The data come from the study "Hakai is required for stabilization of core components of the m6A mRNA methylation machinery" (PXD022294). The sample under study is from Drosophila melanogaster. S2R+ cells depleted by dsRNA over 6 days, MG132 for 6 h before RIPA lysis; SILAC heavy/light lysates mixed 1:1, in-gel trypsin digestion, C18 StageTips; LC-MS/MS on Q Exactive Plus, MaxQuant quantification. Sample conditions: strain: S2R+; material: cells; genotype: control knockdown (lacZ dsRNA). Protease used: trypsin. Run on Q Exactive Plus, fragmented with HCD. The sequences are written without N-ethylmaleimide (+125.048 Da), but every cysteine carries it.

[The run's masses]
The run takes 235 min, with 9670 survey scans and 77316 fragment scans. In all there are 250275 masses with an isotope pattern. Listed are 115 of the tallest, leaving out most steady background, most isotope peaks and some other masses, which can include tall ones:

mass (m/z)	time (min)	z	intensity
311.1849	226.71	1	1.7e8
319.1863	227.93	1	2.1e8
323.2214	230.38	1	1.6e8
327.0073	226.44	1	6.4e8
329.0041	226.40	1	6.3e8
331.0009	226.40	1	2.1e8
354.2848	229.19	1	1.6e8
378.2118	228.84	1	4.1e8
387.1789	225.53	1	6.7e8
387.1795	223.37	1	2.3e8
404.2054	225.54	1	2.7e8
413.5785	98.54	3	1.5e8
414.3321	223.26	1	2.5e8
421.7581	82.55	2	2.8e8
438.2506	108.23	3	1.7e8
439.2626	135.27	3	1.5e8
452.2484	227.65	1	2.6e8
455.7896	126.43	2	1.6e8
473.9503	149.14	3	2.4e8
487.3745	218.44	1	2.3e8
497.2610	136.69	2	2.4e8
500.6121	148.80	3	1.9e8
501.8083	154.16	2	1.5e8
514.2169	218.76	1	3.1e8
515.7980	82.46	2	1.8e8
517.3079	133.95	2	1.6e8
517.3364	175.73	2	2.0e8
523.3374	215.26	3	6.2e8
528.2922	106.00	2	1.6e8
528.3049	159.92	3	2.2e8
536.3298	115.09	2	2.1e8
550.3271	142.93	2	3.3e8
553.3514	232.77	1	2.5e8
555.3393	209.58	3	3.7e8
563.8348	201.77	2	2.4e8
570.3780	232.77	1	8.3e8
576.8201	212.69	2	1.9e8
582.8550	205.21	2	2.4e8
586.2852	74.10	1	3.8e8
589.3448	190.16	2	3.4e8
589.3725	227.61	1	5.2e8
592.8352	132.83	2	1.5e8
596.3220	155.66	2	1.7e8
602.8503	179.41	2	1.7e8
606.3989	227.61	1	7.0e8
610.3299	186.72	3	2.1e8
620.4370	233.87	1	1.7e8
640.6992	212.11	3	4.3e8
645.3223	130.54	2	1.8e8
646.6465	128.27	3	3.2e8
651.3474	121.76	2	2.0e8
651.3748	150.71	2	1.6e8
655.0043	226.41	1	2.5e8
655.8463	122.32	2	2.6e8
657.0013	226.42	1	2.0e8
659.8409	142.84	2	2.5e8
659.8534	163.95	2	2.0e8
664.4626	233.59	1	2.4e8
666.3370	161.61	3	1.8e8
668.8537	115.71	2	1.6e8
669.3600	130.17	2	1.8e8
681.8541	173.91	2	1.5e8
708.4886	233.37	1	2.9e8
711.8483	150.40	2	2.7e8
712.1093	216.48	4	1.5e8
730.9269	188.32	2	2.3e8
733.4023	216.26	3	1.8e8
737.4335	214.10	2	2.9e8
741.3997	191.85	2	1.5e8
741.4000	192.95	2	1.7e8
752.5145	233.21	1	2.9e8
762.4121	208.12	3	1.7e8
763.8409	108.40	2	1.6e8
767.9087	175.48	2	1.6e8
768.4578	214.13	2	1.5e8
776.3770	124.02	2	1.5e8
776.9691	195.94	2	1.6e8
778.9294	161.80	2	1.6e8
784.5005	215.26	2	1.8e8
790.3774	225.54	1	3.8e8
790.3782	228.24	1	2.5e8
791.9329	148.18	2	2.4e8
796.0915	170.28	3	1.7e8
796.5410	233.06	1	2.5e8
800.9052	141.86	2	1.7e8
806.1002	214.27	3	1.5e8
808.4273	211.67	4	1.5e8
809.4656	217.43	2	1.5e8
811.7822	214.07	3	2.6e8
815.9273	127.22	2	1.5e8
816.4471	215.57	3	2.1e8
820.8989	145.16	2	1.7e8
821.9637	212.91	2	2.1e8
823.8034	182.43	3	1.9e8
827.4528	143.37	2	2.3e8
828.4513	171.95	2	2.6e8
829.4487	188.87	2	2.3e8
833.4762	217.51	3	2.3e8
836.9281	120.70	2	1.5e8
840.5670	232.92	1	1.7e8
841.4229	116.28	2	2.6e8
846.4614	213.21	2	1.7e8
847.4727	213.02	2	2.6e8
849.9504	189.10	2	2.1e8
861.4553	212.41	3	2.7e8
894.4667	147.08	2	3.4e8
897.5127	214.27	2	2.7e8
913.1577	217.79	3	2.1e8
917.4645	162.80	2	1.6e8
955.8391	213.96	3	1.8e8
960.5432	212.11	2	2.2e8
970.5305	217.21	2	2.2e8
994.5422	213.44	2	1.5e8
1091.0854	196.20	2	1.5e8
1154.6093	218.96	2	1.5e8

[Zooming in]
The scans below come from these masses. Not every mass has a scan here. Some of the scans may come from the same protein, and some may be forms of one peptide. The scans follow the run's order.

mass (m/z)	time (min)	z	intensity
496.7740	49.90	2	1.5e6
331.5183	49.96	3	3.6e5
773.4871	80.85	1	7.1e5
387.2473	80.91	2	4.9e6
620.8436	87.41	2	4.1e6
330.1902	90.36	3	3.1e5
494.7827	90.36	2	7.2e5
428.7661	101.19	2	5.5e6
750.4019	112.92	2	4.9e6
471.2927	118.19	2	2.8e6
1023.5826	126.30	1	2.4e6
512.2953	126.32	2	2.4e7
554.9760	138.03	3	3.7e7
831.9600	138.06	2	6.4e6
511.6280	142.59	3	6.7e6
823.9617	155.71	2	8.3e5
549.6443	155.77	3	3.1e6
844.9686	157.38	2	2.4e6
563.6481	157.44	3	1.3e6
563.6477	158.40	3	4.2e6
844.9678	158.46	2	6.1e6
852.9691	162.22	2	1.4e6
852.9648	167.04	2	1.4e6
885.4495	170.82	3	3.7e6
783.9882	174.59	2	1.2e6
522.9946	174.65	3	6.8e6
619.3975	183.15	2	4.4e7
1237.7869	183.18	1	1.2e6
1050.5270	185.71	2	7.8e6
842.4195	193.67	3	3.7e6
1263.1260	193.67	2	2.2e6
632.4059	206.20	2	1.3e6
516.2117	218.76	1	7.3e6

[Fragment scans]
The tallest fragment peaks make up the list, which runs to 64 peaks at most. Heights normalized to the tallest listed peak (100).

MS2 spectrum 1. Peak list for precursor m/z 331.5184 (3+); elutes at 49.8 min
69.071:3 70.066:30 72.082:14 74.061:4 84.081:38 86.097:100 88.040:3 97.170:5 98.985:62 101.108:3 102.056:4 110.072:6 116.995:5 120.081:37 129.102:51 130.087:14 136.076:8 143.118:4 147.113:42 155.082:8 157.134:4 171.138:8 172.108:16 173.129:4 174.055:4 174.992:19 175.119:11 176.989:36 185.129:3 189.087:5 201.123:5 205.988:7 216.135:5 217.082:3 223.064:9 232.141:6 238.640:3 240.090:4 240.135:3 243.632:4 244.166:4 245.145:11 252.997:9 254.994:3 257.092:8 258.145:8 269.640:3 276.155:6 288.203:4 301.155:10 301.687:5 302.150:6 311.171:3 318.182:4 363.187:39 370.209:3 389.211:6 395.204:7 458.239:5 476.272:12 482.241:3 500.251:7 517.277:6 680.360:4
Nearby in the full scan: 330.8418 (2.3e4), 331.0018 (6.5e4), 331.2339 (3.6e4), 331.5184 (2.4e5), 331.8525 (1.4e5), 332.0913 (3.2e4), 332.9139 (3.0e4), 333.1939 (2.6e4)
Peptide call: SKPGFLSEK, 99%
Peak assignments:
| m/z | ion |
|---|---|
| 86.097 | imm L/I |
| 129.102 | y1-H2O |
| 147.113 | y1 |
| 363.187 | y3 |
| 84.081 | imm K-NH3 |
| 120.081 | imm F |
| 70.066 | imm P |
| 130.087 | y1-NH3 |
| 476.272 | y4 |
| 155.082 | PG internal |
| 258.145 | y2-H2O |
| 500.251 | b5-NH3 |
| 302.150 | PGF internal |
| 389.211 | y7^2 |
| 276.155 | y2 |
| 517.277 | b5 |
| 216.135 | b2 |
| 189.087 | SE-CO internal |
| 201.123 | LS internal |
| 102.056 | imm E |
| 173.129 | LS-CO internal |
| 680.360 | y6 |
| 74.061 | y1^2 |
| 318.182 | GFL internal |
| 238.640 | y4^2 |
| 217.082 | SE internal |
| 370.209 | b4 |
| 101.108 | imm K |

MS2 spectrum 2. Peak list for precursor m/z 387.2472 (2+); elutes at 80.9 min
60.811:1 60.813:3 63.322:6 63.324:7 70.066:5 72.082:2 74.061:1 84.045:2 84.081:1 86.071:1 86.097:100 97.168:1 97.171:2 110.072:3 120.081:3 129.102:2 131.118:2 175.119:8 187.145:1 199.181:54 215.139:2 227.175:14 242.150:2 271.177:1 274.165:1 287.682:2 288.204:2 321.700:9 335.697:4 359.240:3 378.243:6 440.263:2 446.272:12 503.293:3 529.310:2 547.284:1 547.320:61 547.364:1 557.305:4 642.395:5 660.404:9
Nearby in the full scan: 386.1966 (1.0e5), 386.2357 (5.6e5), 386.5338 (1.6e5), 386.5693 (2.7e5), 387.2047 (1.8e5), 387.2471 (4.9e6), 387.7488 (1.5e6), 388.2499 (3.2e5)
Peptide call: LLTSALR, 90%; or LLTGTLR, 5%
Peak assignments (top candidate):
| m/z | ion |
|---|---|
| 86.097 | imm L/I |
| 547.320 | y5 |
| 199.181 | a2 |
| 227.175 | b2 |
| 446.272 | y4 |
| 321.700 | y6-H2O^2 |
| 660.404 | y6 |
| 175.119 | y1 |
| 378.243 | parent-H2O^2 |
| 642.395 | y6-H2O |
| 359.240 | y3 |
| 529.310 | y5-H2O |
| 288.204 | y2 |
| 215.139 | LT internal |
| 74.061 | imm T |
| 274.165 | y5^2 |
| 187.145 | LT-CO internal |
| 271.177 | y2-NH3 |

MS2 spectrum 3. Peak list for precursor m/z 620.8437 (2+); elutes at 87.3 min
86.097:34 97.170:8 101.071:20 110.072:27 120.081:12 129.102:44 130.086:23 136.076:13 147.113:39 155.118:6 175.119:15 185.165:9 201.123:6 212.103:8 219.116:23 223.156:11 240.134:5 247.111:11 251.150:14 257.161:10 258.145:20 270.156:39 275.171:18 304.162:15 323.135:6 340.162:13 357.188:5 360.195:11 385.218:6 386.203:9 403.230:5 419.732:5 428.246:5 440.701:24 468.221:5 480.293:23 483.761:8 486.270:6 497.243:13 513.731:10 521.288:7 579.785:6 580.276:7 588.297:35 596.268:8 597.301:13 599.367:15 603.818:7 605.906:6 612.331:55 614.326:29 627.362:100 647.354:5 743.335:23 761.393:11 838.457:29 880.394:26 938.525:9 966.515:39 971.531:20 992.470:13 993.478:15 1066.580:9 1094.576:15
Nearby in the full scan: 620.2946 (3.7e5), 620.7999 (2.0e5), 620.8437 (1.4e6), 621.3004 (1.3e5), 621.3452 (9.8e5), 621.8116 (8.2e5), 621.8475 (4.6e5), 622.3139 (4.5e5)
Peptide call: [Acetyl]-ARPIFPNQQK, 99%
Peak assignments:
| m/z | ion |
|---|---|
| 627.362 | b5 |
| 612.331 | parent-NH3^2 |
| 129.102 | y1-H2O |
| 147.113 | y1 |
| 270.156 | b2 |
| 966.515 | b8 |
| 86.097 | imm L/I |
| 838.457 | b7 |
| 614.326 | y5 |
| 480.293 | b4 |
| 130.086 | y1-NH3 |
| 971.531 | y8 |
| 258.145 | y2-NH3 |
| 101.071 | imm Q |
| 275.171 | y2 |
| 599.367 | a5 |
| 1094.576 | b9 |
| 340.162 | PNQ internal |
| 597.301 | y5-NH3 |
| 120.081 | imm F |
| 761.393 | y6 |
| 257.161 | y2-H2O |
| 938.525 | a8 |
| 1066.580 | a9 |
| 386.203 | y3-NH3 |
| 212.103 | PN internal |
| 483.761 | b8^2 |
| 385.218 | y3-H2O |
| 486.270 | y8^2 |
| 403.230 | y3 |
| 468.221 | PNQQ internal |
| 419.732 | b7^2 |

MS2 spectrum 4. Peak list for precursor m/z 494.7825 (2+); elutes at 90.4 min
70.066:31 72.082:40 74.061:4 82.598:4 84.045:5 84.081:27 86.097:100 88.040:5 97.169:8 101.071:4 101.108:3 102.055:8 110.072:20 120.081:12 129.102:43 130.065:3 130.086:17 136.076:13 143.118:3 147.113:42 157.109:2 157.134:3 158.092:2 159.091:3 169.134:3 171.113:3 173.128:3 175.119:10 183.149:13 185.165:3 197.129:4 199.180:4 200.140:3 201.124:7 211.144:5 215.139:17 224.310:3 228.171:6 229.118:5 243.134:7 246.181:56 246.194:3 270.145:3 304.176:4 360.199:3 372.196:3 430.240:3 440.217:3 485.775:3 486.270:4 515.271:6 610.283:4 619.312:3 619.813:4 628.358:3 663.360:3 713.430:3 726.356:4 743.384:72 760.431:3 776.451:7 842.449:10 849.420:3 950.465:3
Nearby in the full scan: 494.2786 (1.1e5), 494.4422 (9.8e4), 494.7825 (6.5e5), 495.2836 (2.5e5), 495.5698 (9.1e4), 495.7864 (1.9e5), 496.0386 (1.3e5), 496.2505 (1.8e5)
Peptide call: RFPNIDVK, 99%
Peak assignments:
| m/z | ion |
|---|---|
| 86.097 | imm L/I |
| 743.384 | b6 |
| 246.181 | y2 |
| 129.102 | y1-H2O |
| 147.113 | y1 |
| 72.082 | imm V |
| 70.066 | imm P |
| 84.081 | imm K-NH3 |
| 130.086 | y1-NH3 |
| 120.081 | imm F |
| 842.449 | b7 |
| 201.124 | ID-CO internal |
| 228.171 | y2-H2O |
| 515.271 | b4 |
| 229.118 | ID internal |
| 88.040 | imm D |
| 726.356 | b6-NH3 |
| 304.176 | b2 |
| 486.270 | parent-NH3^2 |
| 628.358 | b5 |
| 485.775 | parent-H2O^2 |
| 101.108 | imm K |
| 440.217 | PNID internal |
| 372.196 | b6^2 |

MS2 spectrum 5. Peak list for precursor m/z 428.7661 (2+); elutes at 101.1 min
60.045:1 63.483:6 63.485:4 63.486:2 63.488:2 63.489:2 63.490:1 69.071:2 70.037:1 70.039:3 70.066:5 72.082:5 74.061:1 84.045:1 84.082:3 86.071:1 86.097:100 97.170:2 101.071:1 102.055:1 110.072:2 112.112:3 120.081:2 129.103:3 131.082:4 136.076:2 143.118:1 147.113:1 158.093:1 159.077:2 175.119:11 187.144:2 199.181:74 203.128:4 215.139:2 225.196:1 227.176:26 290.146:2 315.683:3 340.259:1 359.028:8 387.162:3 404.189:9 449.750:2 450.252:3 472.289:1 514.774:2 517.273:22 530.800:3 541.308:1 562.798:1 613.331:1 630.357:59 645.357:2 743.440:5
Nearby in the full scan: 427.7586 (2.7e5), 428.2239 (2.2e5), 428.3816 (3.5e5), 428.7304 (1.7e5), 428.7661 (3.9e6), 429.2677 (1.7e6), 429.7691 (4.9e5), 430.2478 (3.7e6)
Peptide call: LIILNDR, 98%
Peak assignments:
| m/z | ion |
|---|---|
| 86.097 | imm L/I |
| 199.181 | a2 |
| 630.357 | y5 |
| 227.176 | b2 |
| 517.273 | y4 |
| 175.119 | y1 |
| 404.189 | y3 |
| 743.440 | y6 |
| 315.683 | y5^2 |
| 387.162 | y3-NH3 |
| 290.146 | y2 |
| 340.259 | b3 |
| 613.331 | y5-NH3 |
| 158.093 | y1-NH3 |

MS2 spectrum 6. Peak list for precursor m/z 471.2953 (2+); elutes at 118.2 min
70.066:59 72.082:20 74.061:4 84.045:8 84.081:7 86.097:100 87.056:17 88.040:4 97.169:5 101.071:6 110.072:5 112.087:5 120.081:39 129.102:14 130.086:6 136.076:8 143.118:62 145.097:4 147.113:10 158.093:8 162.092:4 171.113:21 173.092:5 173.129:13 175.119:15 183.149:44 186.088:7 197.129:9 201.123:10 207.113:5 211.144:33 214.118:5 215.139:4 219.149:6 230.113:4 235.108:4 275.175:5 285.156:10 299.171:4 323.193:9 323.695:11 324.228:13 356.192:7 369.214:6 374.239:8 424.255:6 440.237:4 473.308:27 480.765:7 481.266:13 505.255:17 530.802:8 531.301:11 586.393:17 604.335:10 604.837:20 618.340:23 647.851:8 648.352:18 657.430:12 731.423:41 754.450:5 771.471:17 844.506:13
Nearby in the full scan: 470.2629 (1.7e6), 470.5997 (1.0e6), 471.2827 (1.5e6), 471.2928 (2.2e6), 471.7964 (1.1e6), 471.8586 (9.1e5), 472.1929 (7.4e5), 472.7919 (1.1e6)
Peptide call: GLNAIVNIK, 90%
Peak assignments:
| m/z | ion |
|---|---|
| 86.097 | imm L/I |
| 143.118 | a2 |
| 473.308 | y4 |
| 171.113 | b2 |
| 72.082 | imm V |
| 87.056 | imm N |
| 771.471 | y7 |
| 586.393 | y5 |
| 129.102 | y1-H2O |
| 657.430 | y6 |
| 147.113 | y1 |
| 285.156 | b3 |
| 374.239 | y3 |
| 84.081 | imm K-NH3 |
| 356.192 | b4 |
| 130.086 | y1-NH3 |
| 754.450 | y7-NH3 |
| 299.171 | LNA internal |

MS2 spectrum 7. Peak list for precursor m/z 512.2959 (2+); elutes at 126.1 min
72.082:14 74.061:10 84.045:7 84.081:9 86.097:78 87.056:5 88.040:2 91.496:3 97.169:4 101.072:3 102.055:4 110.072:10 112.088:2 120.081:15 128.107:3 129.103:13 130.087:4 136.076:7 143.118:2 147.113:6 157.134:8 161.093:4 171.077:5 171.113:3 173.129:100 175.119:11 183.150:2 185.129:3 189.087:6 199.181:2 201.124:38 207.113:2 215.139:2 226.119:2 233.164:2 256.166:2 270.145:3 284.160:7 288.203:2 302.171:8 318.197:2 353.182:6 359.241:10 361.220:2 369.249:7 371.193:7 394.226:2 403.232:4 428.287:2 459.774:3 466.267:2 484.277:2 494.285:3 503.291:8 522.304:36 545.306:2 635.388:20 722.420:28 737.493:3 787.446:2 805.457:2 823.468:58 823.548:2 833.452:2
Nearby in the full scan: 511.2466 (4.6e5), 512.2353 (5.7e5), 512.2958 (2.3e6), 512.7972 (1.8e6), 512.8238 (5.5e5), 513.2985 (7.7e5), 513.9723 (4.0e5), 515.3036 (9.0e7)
Peptide call: SLTSIYALR, 99%
Peak assignments:
| m/z | ion |
|---|---|
| 173.129 | a2 |
| 86.097 | imm L/I |
| 823.468 | y7 |
| 201.124 | b2 |
| 522.304 | y4 |
| 722.420 | y6 |
| 635.388 | y5 |
| 175.119 | y1 |
| 359.241 | y3 |
| 74.061 | imm T |
| 503.291 | parent-H2O^2 |
| 157.134 | AL-CO internal |
| 302.171 | b3 |
| 136.076 | imm Y |
| 284.160 | b3-H2O |
| 371.193 | b4-H2O |
| 189.087 | TS internal |
| 171.077 | TS-H2O internal |
| 403.232 | y7-H2O^2 |
| 161.093 | TS-CO internal |
| 185.129 | AL internal |
| 459.774 | y8-H2O^2 |
| 288.203 | y2 |
| 318.197 | y5^2 |
| 805.457 | y7-H2O |
| 484.277 | b5-H2O |
| 215.139 | LT internal |
| 112.088 | imm R-NH3 |

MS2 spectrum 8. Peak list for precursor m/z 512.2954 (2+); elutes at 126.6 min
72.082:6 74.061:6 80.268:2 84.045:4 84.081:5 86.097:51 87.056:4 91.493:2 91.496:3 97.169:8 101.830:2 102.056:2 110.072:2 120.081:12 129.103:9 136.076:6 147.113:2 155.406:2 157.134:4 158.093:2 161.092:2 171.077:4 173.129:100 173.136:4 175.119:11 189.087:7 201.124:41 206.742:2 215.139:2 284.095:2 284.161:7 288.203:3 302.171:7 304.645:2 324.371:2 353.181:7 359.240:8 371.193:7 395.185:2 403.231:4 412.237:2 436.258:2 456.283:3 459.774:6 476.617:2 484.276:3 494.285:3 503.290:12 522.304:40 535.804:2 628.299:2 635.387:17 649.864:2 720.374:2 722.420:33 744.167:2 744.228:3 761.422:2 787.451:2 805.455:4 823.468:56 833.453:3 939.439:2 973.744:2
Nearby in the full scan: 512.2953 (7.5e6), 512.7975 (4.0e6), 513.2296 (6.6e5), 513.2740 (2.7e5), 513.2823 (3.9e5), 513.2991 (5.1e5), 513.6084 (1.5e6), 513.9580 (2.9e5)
The same precursor as scan 7 and at about the same time. Shared peaks include that scan's b3, y1, y2, y3, y4, y5, y6 and y7.
Peptide call: SLTSIYALR, 99%
Peak assignments:
| m/z | ion |
|---|---|
| 173.129 | a2 |
| 823.468 | y7 |
| 86.097 | imm L/I |
| 201.124 | b2 |
| 522.304 | y4 |
| 722.420 | y6 |
| 635.387 | y5 |
| 503.290 | parent-H2O^2 |
| 175.119 | y1 |
| 359.240 | y3 |
| 302.171 | b3 |
| 284.161 | b3-H2O |
| 189.087 | TS internal |
| 371.193 | b4-H2O |
| 459.774 | y8-H2O^2 |
| 136.076 | imm Y |
| 74.061 | imm T |
| 171.077 | TS-H2O internal |
| 403.231 | y7-H2O^2 |
| 805.455 | y7-H2O |
| 288.203 | y2 |
| 484.276 | b5-H2O |
| 215.139 | LT internal |
| 158.093 | y1-NH3 |
| 161.092 | TS-CO internal |
| 412.237 | y7^2 |

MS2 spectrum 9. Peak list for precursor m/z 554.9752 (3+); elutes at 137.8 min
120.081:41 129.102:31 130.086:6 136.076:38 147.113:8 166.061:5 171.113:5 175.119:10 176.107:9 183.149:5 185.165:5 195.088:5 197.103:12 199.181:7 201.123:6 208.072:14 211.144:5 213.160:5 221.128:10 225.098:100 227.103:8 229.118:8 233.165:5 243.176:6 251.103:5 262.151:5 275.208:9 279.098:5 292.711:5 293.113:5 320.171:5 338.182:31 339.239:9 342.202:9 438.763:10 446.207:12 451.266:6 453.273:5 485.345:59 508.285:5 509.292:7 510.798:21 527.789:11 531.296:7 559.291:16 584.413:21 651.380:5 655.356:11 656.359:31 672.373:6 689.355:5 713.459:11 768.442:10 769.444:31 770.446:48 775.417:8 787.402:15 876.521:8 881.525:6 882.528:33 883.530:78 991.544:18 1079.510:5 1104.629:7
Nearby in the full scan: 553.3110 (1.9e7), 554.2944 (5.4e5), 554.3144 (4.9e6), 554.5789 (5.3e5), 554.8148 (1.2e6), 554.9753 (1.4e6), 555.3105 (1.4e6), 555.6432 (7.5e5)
Peptide call: LGQM[Oxidation]ILDYEVPLKK, 99%
Peak assignments:
| m/z | ion |
|---|---|
| 485.345 | y4 |
| 136.076 | imm Y |
| 129.102 | y1-H2O |
| 584.413 | y5 |
| 991.544 | y8 |
| 559.291 | b5 |
| 787.402 | b7 |
| 446.207 | b4 |
| 713.459 | y6 |
| 438.763 | y7^2 |
| 275.208 | y2 |
| 339.239 | PLK internal |
| 342.202 | ILD internal |
| 775.417 | y13^2 |
| 147.113 | y1 |
| 876.521 | y7 |
| 1104.629 | y9 |
| 531.296 | a5 |
| 672.373 | b6 |
| 130.086 | y1-NH3 |
| 243.176 | y4^2 |
| 292.711 | y5^2 |
| 1079.510 | b9 |
| 171.113 | b2 |

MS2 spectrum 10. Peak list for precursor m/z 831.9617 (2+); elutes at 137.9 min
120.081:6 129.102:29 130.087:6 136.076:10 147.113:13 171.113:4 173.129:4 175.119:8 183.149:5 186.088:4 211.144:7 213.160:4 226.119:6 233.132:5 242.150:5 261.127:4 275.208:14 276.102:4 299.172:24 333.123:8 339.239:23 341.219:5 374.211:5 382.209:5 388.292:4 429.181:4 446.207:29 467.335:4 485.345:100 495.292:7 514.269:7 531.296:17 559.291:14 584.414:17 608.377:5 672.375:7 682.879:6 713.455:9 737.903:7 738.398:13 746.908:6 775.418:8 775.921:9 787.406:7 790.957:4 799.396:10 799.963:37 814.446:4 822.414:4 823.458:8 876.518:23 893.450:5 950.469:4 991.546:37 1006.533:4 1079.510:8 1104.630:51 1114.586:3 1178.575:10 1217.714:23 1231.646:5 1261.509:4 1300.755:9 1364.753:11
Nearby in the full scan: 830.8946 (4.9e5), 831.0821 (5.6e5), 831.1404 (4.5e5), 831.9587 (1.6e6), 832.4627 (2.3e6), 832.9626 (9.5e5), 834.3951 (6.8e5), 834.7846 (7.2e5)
The same neutral mass as scan 9, in a different charge state and at about the same time. Recurring here: scan 9's y2, y4, y5, y6, y7, y8, y9 and y13^2.
Peptide call: LGQM[Oxidation]ILDYEVPLKK, 99%
Peak assignments:
| m/z | ion |
|---|---|
| 485.345 | y4 |
| 1104.630 | y9 |
| 991.546 | y8 |
| 799.963 | parent-CH4SO^2 |
| 446.207 | b4 |
| 129.102 | y1-H2O |
| 299.172 | b3 |
| 339.239 | PLK internal |
| 1217.714 | y10 |
| 876.518 | y7 |
| 531.296 | a5 |
| 584.414 | y5 |
| 275.208 | y2 |
| 559.291 | b5 |
| 147.113 | y1 |
| 738.398 | y12-NH3^2 |
| 1364.753 | y11 |
| 1178.575 | b10 |
| 136.076 | imm Y |
| 713.455 | y6 |
| 1300.755 | y11-CH4SO |
| 775.921 | y13^2 M+1 |
| 775.418 | y13^2 |
| 333.123 | GQM[Oxidation] internal |
| 1079.510 | b9 |
| 672.375 | b6 |
| 211.144 | PL internal |
| 787.406 | b7 |
| 737.903 | y12-H2O^2 |
| 495.292 | b5-CH4SO |
| 130.087 | y1-NH3 |
| 682.879 | y11^2 |
| 746.908 | y12^2 |
| 382.209 | b4-CH4SO |
| 608.377 | b6-CH4SO |
| 183.149 | PL-CO internal |
| 233.132 | M[Oxidation]I-CO internal |
| 374.211 | M[Oxidation]IL internal |
| 171.113 | b2 |
| 950.469 | b8 |
| 467.335 | y4-H2O |
| 429.181 | b4-NH3 |
| 388.292 | y3 |
| 261.127 | M[Oxidation]I internal |
| 276.102 | QM[Oxidation] internal |
| 186.088 | GQ internal |
| 1114.586 | b10-CH4SO |

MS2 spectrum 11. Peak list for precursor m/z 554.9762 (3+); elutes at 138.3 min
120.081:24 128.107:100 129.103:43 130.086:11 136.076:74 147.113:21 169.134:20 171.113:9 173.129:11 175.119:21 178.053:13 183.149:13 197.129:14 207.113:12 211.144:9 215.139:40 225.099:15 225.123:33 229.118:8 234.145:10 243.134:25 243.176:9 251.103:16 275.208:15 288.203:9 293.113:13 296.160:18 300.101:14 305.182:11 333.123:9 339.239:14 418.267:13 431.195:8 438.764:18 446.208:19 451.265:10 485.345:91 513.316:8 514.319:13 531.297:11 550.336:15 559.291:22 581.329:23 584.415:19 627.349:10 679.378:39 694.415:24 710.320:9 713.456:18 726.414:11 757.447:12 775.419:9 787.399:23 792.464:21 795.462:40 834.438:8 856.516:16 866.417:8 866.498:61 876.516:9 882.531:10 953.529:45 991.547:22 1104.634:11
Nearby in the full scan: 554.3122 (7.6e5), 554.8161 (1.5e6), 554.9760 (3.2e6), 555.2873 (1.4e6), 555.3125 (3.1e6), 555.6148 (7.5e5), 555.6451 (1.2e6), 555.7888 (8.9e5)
The same neutral mass as scan 10, at another charge and at about the same time. Shared peaks include that scan's y2, y4, y5, y6, y7, y8, y9 and y13^2.
Peptide call: LGQM[Oxidation]ILDYEVPLKK, 99%
Peak assignments:
| m/z | ion |
|---|---|
| 485.345 | y4 |
| 136.076 | imm Y |
| 129.103 | y1-H2O |
| 787.399 | b7 |
| 991.547 | y8 |
| 559.291 | b5 |
| 147.113 | y1 |
| 446.208 | b4 |
| 584.415 | y5 |
| 438.764 | y7^2 |
| 713.456 | y6 |
| 275.208 | y2 |
| 339.239 | PLK internal |
| 531.297 | a5 |
| 130.086 | y1-NH3 |
| 1104.634 | y9 |
| 333.123 | GQM[Oxidation] internal |
| 243.176 | y4^2 |
| 876.516 | y7 |
| 171.113 | b2 |
| 775.419 | y13^2 |

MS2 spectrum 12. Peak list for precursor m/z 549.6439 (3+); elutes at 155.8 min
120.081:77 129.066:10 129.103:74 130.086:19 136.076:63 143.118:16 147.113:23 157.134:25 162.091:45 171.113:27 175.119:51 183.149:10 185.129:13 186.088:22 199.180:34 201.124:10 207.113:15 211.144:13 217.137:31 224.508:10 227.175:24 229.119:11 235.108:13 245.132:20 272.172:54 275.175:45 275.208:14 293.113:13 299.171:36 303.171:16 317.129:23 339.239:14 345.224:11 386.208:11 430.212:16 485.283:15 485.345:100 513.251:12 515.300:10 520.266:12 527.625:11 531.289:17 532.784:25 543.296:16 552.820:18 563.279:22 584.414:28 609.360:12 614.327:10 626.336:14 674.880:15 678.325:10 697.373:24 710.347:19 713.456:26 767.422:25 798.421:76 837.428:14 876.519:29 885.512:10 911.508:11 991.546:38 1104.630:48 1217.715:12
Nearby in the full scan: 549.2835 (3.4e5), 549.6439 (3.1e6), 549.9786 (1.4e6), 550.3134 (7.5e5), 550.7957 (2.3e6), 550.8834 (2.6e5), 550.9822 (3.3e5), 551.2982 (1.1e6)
Against scan 9, this peptide measures about 15.99 Da lighter. The peaks in common include that scan's y1, y2, y4, y5, y6, y7, y8 and y9. Moved by the same mass, divided by the ion's charge: scan 9's b4 to 430.212, b5 to 543.296, y13^2 to 767.422.
Peptide call: LGQMILDYEVPLKK, 99%
Peak assignments:
| m/z | ion |
|---|---|
| 485.345 | y4 |
| 129.103 | y1-H2O |
| 136.076 | imm Y |
| 1104.630 | y9 |
| 991.546 | y8 |
| 299.171 | b3 |
| 876.519 | y7 |
| 584.414 | y5 |
| 171.113 | b2 |
| 713.456 | y6 |
| 767.422 | y13^2 |
| 317.129 | GQM internal |
| 147.113 | y1 |
| 130.086 | y1-NH3 |
| 552.820 | y9^2 |
| 543.296 | b5 |
| 430.212 | b4 |
| 143.118 | a2 |
| 674.880 | y11^2 |
| 339.239 | PLK internal |
| 275.208 | y2 |
| 609.360 | y10^2 |
| 1217.715 | y10 |
| 515.300 | a5 |

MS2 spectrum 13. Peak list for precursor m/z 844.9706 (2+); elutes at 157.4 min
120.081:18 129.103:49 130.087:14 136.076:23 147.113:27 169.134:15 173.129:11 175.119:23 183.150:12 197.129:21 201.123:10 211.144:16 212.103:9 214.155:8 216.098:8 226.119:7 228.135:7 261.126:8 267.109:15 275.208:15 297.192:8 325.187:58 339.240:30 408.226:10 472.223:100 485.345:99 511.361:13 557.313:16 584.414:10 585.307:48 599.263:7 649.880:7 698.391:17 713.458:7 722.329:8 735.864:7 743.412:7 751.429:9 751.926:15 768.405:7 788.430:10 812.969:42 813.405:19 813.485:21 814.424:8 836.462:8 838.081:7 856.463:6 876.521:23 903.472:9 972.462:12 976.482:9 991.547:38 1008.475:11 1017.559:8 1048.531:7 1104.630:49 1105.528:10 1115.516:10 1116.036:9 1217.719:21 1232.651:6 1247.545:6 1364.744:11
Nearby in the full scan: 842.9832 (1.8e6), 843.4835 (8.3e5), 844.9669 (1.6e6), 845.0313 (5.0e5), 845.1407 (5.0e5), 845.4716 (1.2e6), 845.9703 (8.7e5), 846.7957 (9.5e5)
Relative to scan 10, the neutral mass is about 26.02 Da heavier. The peaks in common include scan 10's y4, y5, y6, y7, y8, y9, y10 and y11. Shifted by that mass: scan 10's b2 to 197.129, b3 to 325.187, b4 to 472.223, b5 to 585.307, b6 to 698.391.
Peptide call: [Delta:H(2)C(2)]-LGQM[Oxidation]ILDYEVPLKK, 85%; or something unlisted, 15%
Peak assignments:
| m/z | ion |
|---|---|
| 472.223 | b4 |
| 485.345 | y4 |
| 325.187 | b3 |
| 129.103 | y1-H2O |
| 1104.630 | y9 |
| 585.307 | b5 |
| 812.969 | parent-CH4SO^2 |
| 991.547 | y8 |
| 339.240 | PLK internal |
| 147.113 | y1 |
| 876.521 | y7 |
| 136.076 | imm Y |
| 1217.719 | y10 |
| 197.129 | b2 |
| 698.391 | b6 |
| 211.144 | PL internal |
| 557.313 | a5 |
| 275.208 | y2 |
| 169.134 | a2 |
| 130.087 | y1-NH3 |
| 183.150 | PL-CO internal |
| 1364.744 | y11 |
| 408.226 | b4-CH4SO |
| 584.414 | y5 |
| 1105.528 | b9 |
| 976.482 | b8 |
| 297.192 | a3 |
| 261.126 | M[Oxidation]I internal |
| 836.462 | parent-NH3^2 |
| 713.458 | y6 |

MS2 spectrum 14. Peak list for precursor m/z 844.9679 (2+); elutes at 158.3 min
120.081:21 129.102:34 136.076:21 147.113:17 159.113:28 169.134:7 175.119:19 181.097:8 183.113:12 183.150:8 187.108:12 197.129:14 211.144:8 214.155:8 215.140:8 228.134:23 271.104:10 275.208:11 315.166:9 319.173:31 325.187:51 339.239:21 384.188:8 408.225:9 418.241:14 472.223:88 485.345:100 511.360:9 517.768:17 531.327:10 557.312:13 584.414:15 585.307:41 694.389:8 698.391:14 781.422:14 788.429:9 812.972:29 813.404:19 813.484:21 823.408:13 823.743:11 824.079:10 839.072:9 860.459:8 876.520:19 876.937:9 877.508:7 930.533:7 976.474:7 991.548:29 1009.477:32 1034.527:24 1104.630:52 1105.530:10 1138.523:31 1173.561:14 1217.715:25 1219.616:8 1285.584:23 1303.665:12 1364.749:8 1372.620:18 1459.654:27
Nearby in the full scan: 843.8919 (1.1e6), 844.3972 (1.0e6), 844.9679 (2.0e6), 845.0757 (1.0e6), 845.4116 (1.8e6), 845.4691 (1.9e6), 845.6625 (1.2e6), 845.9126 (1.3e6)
The same precursor as scan 13. The peaks in common include scan 13's y2, y4, y5, y7, y8, y9, y10 and y11.
Peptide call: [Delta:H(2)C(2)]-LGQM[Oxidation]ILDYEVPLKK, 85%; or something unlisted, 15%
Peak assignments:
| m/z | ion |
|---|---|
| 485.345 | y4 |
| 472.223 | b4 |
| 1104.630 | y9 |
| 325.187 | b3 |
| 585.307 | b5 |
| 129.102 | y1-H2O |
| 812.972 | parent-CH4SO^2 |
| 991.548 | y8 |
| 1217.715 | y10 |
| 339.239 | PLK internal |
| 136.076 | imm Y |
| 876.520 | y7 |
| 147.113 | y1 |
| 584.414 | y5 |
| 197.129 | b2 |
| 698.391 | b6 |
| 557.312 | a5 |
| 275.208 | y2 |
| 1105.530 | b9 |
| 408.225 | b4-CH4SO |
| 1364.749 | y11 |
| 183.150 | PL-CO internal |
| 211.144 | PL internal |
| 976.474 | b8 |
| 169.134 | a2 |

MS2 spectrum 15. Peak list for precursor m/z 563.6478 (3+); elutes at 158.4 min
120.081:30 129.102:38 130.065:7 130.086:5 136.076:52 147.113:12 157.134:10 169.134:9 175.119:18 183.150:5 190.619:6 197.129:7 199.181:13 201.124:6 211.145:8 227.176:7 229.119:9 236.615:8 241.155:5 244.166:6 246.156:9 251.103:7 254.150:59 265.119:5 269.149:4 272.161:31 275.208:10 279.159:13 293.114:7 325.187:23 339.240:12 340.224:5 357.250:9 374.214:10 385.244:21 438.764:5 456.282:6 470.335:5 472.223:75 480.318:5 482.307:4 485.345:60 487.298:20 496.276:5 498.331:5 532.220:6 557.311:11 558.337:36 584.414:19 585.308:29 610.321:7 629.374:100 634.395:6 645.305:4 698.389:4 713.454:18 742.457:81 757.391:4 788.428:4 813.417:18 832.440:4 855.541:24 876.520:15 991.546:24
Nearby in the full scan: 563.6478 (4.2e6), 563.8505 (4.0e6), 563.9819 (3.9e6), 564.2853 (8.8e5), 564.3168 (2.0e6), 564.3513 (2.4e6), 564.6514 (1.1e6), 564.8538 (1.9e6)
The same neutral mass as scan 14, in a different charge state and at about the same time. Recurring here: that scan's b5, b6, y1, y2, y4, y5, y7 and y8.
Peptide call: [Delta:H(2)C(2)]-LGQM[Oxidation]ILDYEVPLKK, 85%; or something unlisted, 15%
Peak assignments:
| m/z | ion |
|---|---|
| 472.223 | b4 |
| 485.345 | y4 |
| 136.076 | imm Y |
| 129.102 | y1-H2O |
| 585.308 | b5 |
| 991.546 | y8 |
| 325.187 | b3 |
| 584.414 | y5 |
| 813.417 | b7 |
| 713.454 | y6 |
| 876.520 | y7 |
| 339.240 | PLK internal |
| 147.113 | y1 |
| 557.311 | a5 |
| 275.208 | y2 |
| 169.134 | a2 |
| 197.129 | b2 |
| 634.395 | b6-CH4SO |
| 496.276 | y8^2 |
| 130.086 | y1-NH3 |
| 438.764 | y7^2 |
| 698.389 | b6 |

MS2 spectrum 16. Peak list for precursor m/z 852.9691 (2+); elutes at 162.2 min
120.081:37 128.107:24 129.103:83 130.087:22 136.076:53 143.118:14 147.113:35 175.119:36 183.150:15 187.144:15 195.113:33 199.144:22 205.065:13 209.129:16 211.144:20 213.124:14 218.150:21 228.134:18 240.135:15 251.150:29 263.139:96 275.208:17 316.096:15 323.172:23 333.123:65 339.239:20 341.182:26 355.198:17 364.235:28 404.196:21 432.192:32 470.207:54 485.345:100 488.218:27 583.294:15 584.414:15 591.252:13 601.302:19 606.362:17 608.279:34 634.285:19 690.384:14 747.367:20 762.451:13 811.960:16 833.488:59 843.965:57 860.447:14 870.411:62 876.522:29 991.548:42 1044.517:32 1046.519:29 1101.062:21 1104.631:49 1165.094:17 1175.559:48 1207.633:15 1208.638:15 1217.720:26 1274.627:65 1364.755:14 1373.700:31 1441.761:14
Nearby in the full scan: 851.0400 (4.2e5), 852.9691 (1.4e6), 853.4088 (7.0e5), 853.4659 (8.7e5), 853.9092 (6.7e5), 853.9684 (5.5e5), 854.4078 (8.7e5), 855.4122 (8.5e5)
Against scan 10, the neutral mass is about 42.01 Da heavier. Shared peaks include that scan's y2, y4, y5, y7, y8, y9, y10 and y11. Moved by the same mass: that scan's b2 to 213.124, b3 to 341.182, b4 to 488.218, b5 to 601.302.
Peptide call: [Acetyl]-LGQM[Oxidation]ILDYEVPLKK, 55%; or something unlisted, 45%
Peak assignments:
| m/z | ion |
|---|---|
| 485.345 | y4 |
| 129.103 | y1-H2O |
| 333.123 | GQM[Oxidation] internal |
| 843.965 | parent-H2O^2 |
| 470.207 | b4-H2O |
| 136.076 | imm Y |
| 1104.631 | y9 |
| 991.548 | y8 |
| 147.113 | y1 |
| 195.113 | b2-H2O |
| 876.522 | y7 |
| 488.218 | b4 |
| 1217.720 | y10 |
| 341.182 | b3 |
| 128.107 | a1 |
| 323.172 | b3-H2O |
| 130.087 | y1-NH3 |
| 339.239 | PLK internal |
| 601.302 | b5 |
| 275.208 | y2 |
| 584.414 | y5 |
| 583.294 | b5-H2O |
| 213.124 | b2 |
| 1364.755 | y11 |

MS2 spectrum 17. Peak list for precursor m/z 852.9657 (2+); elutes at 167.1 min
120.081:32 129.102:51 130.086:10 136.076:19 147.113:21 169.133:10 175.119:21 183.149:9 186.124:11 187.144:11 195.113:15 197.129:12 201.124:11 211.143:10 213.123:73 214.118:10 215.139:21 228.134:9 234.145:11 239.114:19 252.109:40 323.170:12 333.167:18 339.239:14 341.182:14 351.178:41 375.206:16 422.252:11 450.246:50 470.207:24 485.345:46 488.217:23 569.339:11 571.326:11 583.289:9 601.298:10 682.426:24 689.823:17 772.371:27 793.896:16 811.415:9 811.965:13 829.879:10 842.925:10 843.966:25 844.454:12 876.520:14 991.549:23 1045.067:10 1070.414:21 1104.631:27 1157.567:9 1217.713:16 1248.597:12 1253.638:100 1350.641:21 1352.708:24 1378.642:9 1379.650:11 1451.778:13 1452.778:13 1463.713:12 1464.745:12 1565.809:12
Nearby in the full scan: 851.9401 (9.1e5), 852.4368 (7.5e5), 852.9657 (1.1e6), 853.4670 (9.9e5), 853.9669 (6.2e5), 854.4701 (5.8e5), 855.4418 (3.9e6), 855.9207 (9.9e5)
Against scan 10, the neutral mass is about 42.01 Da heavier. Shared peaks include that scan's y1, y4, y7, y8, y9 and y10. Moved by the same mass: that scan's b2 to 213.123, b3 to 341.182, b4 to 488.217, b5 to 601.298.
Peptide call: [Acetyl]-LGQM[Oxidation]ILDYEVPLKK, 60%; or something unlisted, 40%
Peak assignments:
| m/z | ion |
|---|---|
| 1253.638 | b11-CH4SO |
| 213.123 | b2 |
| 129.102 | y1-H2O |
| 485.345 | y4 |
| 1104.631 | y9 |
| 843.966 | parent-H2O^2 |
| 470.207 | b4-H2O |
| 488.217 | b4 |
| 991.549 | y8 |
| 147.113 | y1 |
| 136.076 | imm Y |
| 1217.713 | y10 |
| 195.113 | b2-H2O |
| 341.182 | b3 |
| 339.239 | PLK internal |
| 876.520 | y7 |
| 323.170 | b3-H2O |
| 844.454 | parent-NH3^2 |
| 130.086 | y1-NH3 |
| 601.298 | b5 |
| 583.289 | b5-H2O |

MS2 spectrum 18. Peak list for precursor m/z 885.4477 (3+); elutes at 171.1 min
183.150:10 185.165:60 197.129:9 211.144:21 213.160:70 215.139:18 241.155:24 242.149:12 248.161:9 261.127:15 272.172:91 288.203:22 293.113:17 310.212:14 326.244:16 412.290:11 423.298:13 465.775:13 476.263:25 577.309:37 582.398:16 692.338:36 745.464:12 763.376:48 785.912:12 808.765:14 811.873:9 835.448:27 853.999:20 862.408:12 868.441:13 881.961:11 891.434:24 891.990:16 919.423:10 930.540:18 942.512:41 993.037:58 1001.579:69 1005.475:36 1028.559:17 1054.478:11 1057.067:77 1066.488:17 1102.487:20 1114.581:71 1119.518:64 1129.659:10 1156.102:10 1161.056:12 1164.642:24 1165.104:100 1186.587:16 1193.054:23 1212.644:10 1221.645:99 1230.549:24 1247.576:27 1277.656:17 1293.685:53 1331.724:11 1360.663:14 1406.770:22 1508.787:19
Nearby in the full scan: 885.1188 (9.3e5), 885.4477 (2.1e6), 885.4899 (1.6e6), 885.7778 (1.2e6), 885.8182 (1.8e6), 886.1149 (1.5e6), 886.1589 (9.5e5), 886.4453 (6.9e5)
Peptide call: KAVLGLYNAAYELQNNQADTGFPR as its M+1 isotope, 99%
Peak assignments:
| m/z | ion |
|---|---|
| 272.172 | y2 |
| 1001.579 | b10 |
| 1119.518 | y10 |
| 1293.685 | b12 |
| 763.376 | y7 |
| 577.309 | y5 |
| 692.338 | y6 |
| 1005.475 | y9 |
| 1247.576 | y11 |
| 476.263 | y4 |
| 891.434 | y8 |
| 1230.549 | y11-NH3 |
| 1164.642 | b11 |
| 1406.770 | b13 |
| 1102.487 | y10-NH3 |
| 930.540 | b9 |
| 582.398 | b6 |
| 1360.663 | y12 |
| 465.775 | b9^2 |
| 862.408 | y15^2 |
| 745.464 | b7 |
| 881.961 | b16^2 |
| 412.290 | b4 |

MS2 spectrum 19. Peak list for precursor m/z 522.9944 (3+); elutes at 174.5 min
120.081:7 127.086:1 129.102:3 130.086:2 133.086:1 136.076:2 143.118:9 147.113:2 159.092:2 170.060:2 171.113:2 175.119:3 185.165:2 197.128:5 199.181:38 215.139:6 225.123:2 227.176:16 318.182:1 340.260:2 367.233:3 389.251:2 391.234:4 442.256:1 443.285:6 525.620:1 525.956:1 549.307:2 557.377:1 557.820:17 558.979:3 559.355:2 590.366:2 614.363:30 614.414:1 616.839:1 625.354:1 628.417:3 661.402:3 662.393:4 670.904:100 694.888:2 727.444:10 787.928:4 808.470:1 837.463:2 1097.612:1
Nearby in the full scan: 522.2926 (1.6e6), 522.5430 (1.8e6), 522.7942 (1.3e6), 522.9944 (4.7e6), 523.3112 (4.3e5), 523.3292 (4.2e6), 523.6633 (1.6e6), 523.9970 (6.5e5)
Against scan 5, the neutral mass is about 710.44 Da heavier. The peaks in common include scan 5's b2, b3 and y1. Shifted by that mass, divided by the ion's charge: scan 5's y5^2 to 670.904 (y12^2 here).
Peptide call: LIILNDRGLGILTR, 99%
Peak assignments:
| m/z | ion |
|---|---|
| 670.904 | y12^2 |
| 199.181 | a2 |
| 614.363 | y11^2 |
| 557.820 | y10^2 |
| 227.176 | b2 |
| 727.444 | y13^2 |
| 143.118 | GL-CO internal |
| 443.285 | y8^2 |
| 215.139 | LT internal |
| 197.128 | LT-H2O internal |
| 662.393 | y12-NH3^2 |
| 175.119 | y1 |
| 171.113 | GL internal |
| 340.260 | b3 |
| 389.251 | y3 |
| 559.355 | y5 |
| 549.307 | y10-NH3^2 |
| 1097.612 | y10-NH3 |

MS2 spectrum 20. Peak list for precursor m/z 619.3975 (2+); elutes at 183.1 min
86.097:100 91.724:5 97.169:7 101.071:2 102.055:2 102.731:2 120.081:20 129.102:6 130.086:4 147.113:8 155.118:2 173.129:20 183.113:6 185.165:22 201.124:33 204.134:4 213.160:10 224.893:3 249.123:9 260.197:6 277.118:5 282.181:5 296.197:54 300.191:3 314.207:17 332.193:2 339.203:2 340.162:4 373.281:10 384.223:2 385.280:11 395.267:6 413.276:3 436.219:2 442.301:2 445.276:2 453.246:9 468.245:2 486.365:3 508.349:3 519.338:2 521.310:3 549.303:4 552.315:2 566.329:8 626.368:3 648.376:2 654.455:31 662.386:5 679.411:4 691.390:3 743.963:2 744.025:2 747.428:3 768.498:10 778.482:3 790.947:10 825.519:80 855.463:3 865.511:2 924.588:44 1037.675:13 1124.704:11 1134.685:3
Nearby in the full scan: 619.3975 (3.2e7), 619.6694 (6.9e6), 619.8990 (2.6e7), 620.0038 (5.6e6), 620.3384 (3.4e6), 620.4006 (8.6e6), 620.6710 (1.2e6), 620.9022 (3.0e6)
Peptide call: LSLVGNPAILLK, 99%
Peak assignments:
| m/z | ion |
|---|---|
| 86.097 | imm L/I |
| 825.519 | y8 |
| 296.197 | b3-H2O |
| 924.588 | y9 |
| 201.124 | b2 |
| 654.455 | y6 |
| 185.165 | LV-CO internal |
| 173.129 | a2 |
| 314.207 | b3 |
| 1037.675 | y10 |
| 385.280 | a4 |
| 1124.704 | y11 |
| 373.281 | y3 |
| 213.160 | LV internal |
| 768.498 | y7 |
| 147.113 | y1 |
| 566.329 | b6-H2O |
| 260.197 | y2 |
| 395.267 | b4-H2O |
| 183.113 | b2-H2O |
| 129.102 | y1-H2O |
| 282.181 | PAI internal |
| 340.162 | GNPA internal |
| 130.086 | y1-NH3 |
| 486.365 | y4 |
| 300.191 | SLV internal |
| 413.276 | b4 |
| 508.349 | PAILL internal |
| 384.223 | LVGN internal |
| 865.511 | b9 |
| 519.338 | y10^2 |

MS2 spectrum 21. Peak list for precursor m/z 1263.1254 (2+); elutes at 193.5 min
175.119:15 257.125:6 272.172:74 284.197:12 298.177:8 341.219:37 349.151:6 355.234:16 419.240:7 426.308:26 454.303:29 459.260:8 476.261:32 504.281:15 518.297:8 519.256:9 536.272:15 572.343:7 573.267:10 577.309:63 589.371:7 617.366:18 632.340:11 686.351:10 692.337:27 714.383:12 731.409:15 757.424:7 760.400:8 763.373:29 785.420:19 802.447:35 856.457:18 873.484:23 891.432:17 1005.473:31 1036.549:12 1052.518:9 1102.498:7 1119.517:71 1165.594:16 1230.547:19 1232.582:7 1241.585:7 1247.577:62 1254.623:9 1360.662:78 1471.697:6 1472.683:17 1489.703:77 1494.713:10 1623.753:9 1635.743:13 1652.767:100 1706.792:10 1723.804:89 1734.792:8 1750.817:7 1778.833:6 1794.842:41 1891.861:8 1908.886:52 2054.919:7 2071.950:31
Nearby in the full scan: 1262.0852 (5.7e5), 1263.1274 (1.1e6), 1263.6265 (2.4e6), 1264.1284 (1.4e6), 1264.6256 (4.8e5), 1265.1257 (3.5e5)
Peptide call: AVLGLYNAAYELQNNQADTGFPR, 99%
Peak assignments:
| m/z | ion |
|---|---|
| 1652.767 | y14 |
| 1723.804 | y15 |
| 1360.662 | y12 |
| 1489.703 | y13 |
| 272.172 | y2 |
| 1119.517 | y10 |
| 577.309 | y5 |
| 1247.577 | y11 |
| 1908.886 | y17 |
| 1794.842 | y16 |
| 341.219 | b4 |
| 802.447 | b8 |
| 476.261 | y4 |
| 2071.950 | y18 |
| 1005.473 | y9 |
| 454.303 | b5 |
| 763.373 | y7 |
| 692.337 | y6 |
| 426.308 | a5 |
| 873.484 | b9 |
| 1230.547 | y11-NH3 |
| 785.420 | b8-NH3 |
| 856.457 | b9-NH3 |
| 617.366 | b6 |
| 891.432 | y8 |
| 1472.683 | y13-NH3 |
| 1165.594 | b11 |
| 175.119 | y1 |
| 731.409 | b7 |
| 1635.743 | y14-NH3 |
| 714.383 | b7-NH3 |
| 1036.549 | b10 |
| 284.197 | b3 |
| 1706.792 | y15-NH3 |
| 1254.623 | parent-NH3^2 |
| 1891.861 | y17-NH3 |
| 419.240 | y3 |
| 589.371 | a6 |
| 2054.919 | y18-NH3 |
| 1102.498 | y10-NH3 |
| 349.151 | YNA internal |
| 1471.697 | y13-H2O |
| 257.125 | NAA internal |

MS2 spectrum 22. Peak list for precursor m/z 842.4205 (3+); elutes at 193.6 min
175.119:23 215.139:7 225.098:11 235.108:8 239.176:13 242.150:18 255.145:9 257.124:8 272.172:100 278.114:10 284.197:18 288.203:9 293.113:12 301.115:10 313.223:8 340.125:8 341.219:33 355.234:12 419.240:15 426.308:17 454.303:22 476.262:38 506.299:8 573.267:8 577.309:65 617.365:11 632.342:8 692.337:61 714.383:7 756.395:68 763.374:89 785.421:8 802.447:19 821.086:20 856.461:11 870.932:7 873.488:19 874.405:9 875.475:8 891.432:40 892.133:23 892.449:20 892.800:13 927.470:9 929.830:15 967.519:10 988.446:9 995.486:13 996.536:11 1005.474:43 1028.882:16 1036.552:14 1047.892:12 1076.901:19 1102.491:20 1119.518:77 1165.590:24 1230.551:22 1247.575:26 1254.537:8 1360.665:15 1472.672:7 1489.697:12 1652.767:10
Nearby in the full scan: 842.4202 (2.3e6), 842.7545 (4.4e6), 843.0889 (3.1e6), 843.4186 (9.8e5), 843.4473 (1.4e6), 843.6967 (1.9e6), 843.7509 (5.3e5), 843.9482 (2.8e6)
Same neutral mass as scan 21, at another charge and at about the same time. Shared peaks include that scan's y7, y8, y9, y10, y11, y12, y13 and y14.
Peptide call: AVLGLYNAAYELQNNQADTGFPR, 99%
Peak assignments:
| m/z | ion |
|---|---|
| 272.172 | y2 |
| 763.374 | y7 |
| 1119.518 | y10 |
| 577.309 | y5 |
| 692.337 | y6 |
| 1005.474 | y9 |
| 891.432 | y8 |
| 476.262 | y4 |
| 341.219 | b4 |
| 1247.575 | y11 |
| 1165.590 | b11 |
| 175.119 | y1 |
| 1230.551 | y11-NH3 |
| 454.303 | b5 |
| 1102.491 | y10-NH3 |
| 802.447 | b8 |
| 873.488 | b9 |
| 242.150 | LQ internal |
| 284.197 | b3 |
| 426.308 | a5 |
| 419.240 | y3 |
| 1360.665 | y12 |
| 1036.552 | b10 |
| 293.113 | YE internal |
| 1489.697 | y13 |
| 856.461 | b9-NH3 |
| 617.365 | b6 |
| 1652.767 | y14 |
| 278.114 | YN internal |
| 874.405 | y8-NH3 |
| 988.446 | y9-NH3 |
| 255.145 | y2-NH3 |
| 235.108 | AY internal |
| 313.223 | a4 |
| 257.124 | NAA internal |
| 785.421 | b8-NH3 |
| 1472.672 | y13-NH3 |
| 714.383 | b7-NH3 |

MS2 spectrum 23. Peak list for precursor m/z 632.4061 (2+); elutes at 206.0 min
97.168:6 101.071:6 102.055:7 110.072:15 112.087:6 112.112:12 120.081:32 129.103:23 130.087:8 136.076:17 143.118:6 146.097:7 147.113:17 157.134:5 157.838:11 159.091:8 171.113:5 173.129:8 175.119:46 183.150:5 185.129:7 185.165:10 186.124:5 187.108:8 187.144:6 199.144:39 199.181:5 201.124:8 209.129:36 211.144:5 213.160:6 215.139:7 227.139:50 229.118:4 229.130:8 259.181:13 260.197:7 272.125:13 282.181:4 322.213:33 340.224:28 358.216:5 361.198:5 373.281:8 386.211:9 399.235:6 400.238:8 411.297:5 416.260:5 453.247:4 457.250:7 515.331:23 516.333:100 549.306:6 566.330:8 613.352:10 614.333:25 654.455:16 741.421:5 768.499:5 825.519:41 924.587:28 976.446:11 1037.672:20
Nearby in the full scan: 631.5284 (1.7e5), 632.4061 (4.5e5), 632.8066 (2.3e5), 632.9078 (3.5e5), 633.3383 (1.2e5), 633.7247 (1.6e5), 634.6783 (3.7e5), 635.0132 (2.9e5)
Relative to scan 20, this peptide measures about 26.02 Da heavier. Recurring here: scan 20's y1, y2, y3, y6, y7, y8, y9 and y10. Shifted by that mass: scan 20's b2 to 227.139, b3 to 340.224.
Peptide call: [Delta:H(2)C(2)]-LSLVGNPAILLK, 80%; or something unlisted, 20%
Peak assignments:
| m/z | ion |
|---|---|
| 227.139 | b2 |
| 825.519 | y8 |
| 199.144 | a2 |
| 209.129 | b2-H2O |
| 322.213 | b3-H2O |
| 924.587 | y9 |
| 340.224 | b3 |
| 129.103 | y1-H2O |
| 1037.672 | y10 |
| 147.113 | y1 |
| 654.455 | y6 |
| 112.112 | a1 |
| 373.281 | y3 |
| 130.087 | y1-NH3 |
| 260.197 | y2 |
| 768.499 | y7 |
| 411.297 | AILL internal |
| 282.181 | PAI internal |

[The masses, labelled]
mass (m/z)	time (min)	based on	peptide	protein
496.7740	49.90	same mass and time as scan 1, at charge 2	SKPGFLSEK	Hem
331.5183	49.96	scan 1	SKPGFLSEK	Hem
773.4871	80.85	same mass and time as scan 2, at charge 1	LLTSALR	Hem
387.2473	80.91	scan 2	LLTSALR	Hem
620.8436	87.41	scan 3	[Acetyl]-ARPIFPNQQK	Hem
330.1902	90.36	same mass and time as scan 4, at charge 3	RFPNIDVK	Hem
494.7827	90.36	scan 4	RFPNIDVK	Hem
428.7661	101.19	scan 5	LIILNDR	Hem
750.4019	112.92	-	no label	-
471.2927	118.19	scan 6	GLNAIVNIK	Hem
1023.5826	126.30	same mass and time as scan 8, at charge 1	SLTSIYALR	Hem
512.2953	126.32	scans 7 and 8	SLTSIYALR	Hem
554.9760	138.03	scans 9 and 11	LGQM[Oxidation]ILDYEVPLKK	Hem
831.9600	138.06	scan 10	LGQM[Oxidation]ILDYEVPLKK	Hem
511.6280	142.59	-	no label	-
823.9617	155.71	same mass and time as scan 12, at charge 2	LGQMILDYEVPLKK	Hem
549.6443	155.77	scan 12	LGQMILDYEVPLKK	Hem
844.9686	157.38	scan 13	[Delta:H(2)C(2)]-LGQM[Oxidation]ILDYEVPLKK	Hem
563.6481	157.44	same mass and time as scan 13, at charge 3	[Delta:H(2)C(2)]-LGQM[Oxidation]ILDYEVPLKK	Hem
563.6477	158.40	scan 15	[Delta:H(2)C(2)]-LGQM[Oxidation]ILDYEVPLKK	Hem
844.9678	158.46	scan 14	[Delta:H(2)C(2)]-LGQM[Oxidation]ILDYEVPLKK	Hem
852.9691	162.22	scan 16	[Acetyl]-LGQM[Oxidation]ILDYEVPLKK (uncertain)	Hem, if the peptide is right
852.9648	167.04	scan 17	[Acetyl]-LGQM[Oxidation]ILDYEVPLKK (uncertain)	Hem, if the peptide is right
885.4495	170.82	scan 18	KAVLGLYNAAYELQNNQADTGFPR as its M+1 isotope	Hem
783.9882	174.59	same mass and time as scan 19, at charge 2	LIILNDRGLGILTR	Hem
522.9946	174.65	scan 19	LIILNDRGLGILTR	Hem
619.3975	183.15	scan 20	LSLVGNPAILLK	Hem
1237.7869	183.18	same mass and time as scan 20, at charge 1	LSLVGNPAILLK	Hem
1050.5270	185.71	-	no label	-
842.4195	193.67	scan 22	AVLGLYNAAYELQNNQADTGFPR	Hem
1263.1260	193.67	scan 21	AVLGLYNAAYELQNNQADTGFPR	Hem
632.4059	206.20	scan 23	[Delta:H(2)C(2)]-LSLVGNPAILLK (uncertain)	Hem, if the peptide is right
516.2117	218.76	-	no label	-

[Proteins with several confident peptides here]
- Scans 1, 2, 3, 4, 5, 6, 7, 8, 9, 10, 11, 12, 13, 14, 15, 18, 19, 20, 21 and 22: 12 peptides of Membrane-associated protein Hem (Hem, P55162). These scans cover residues 2-11, 16-29, 42-50, 62-78, 149-186, 197-212 and 225-236 of its 1126 residues. Scans 16, 17 and 23 may belong here too.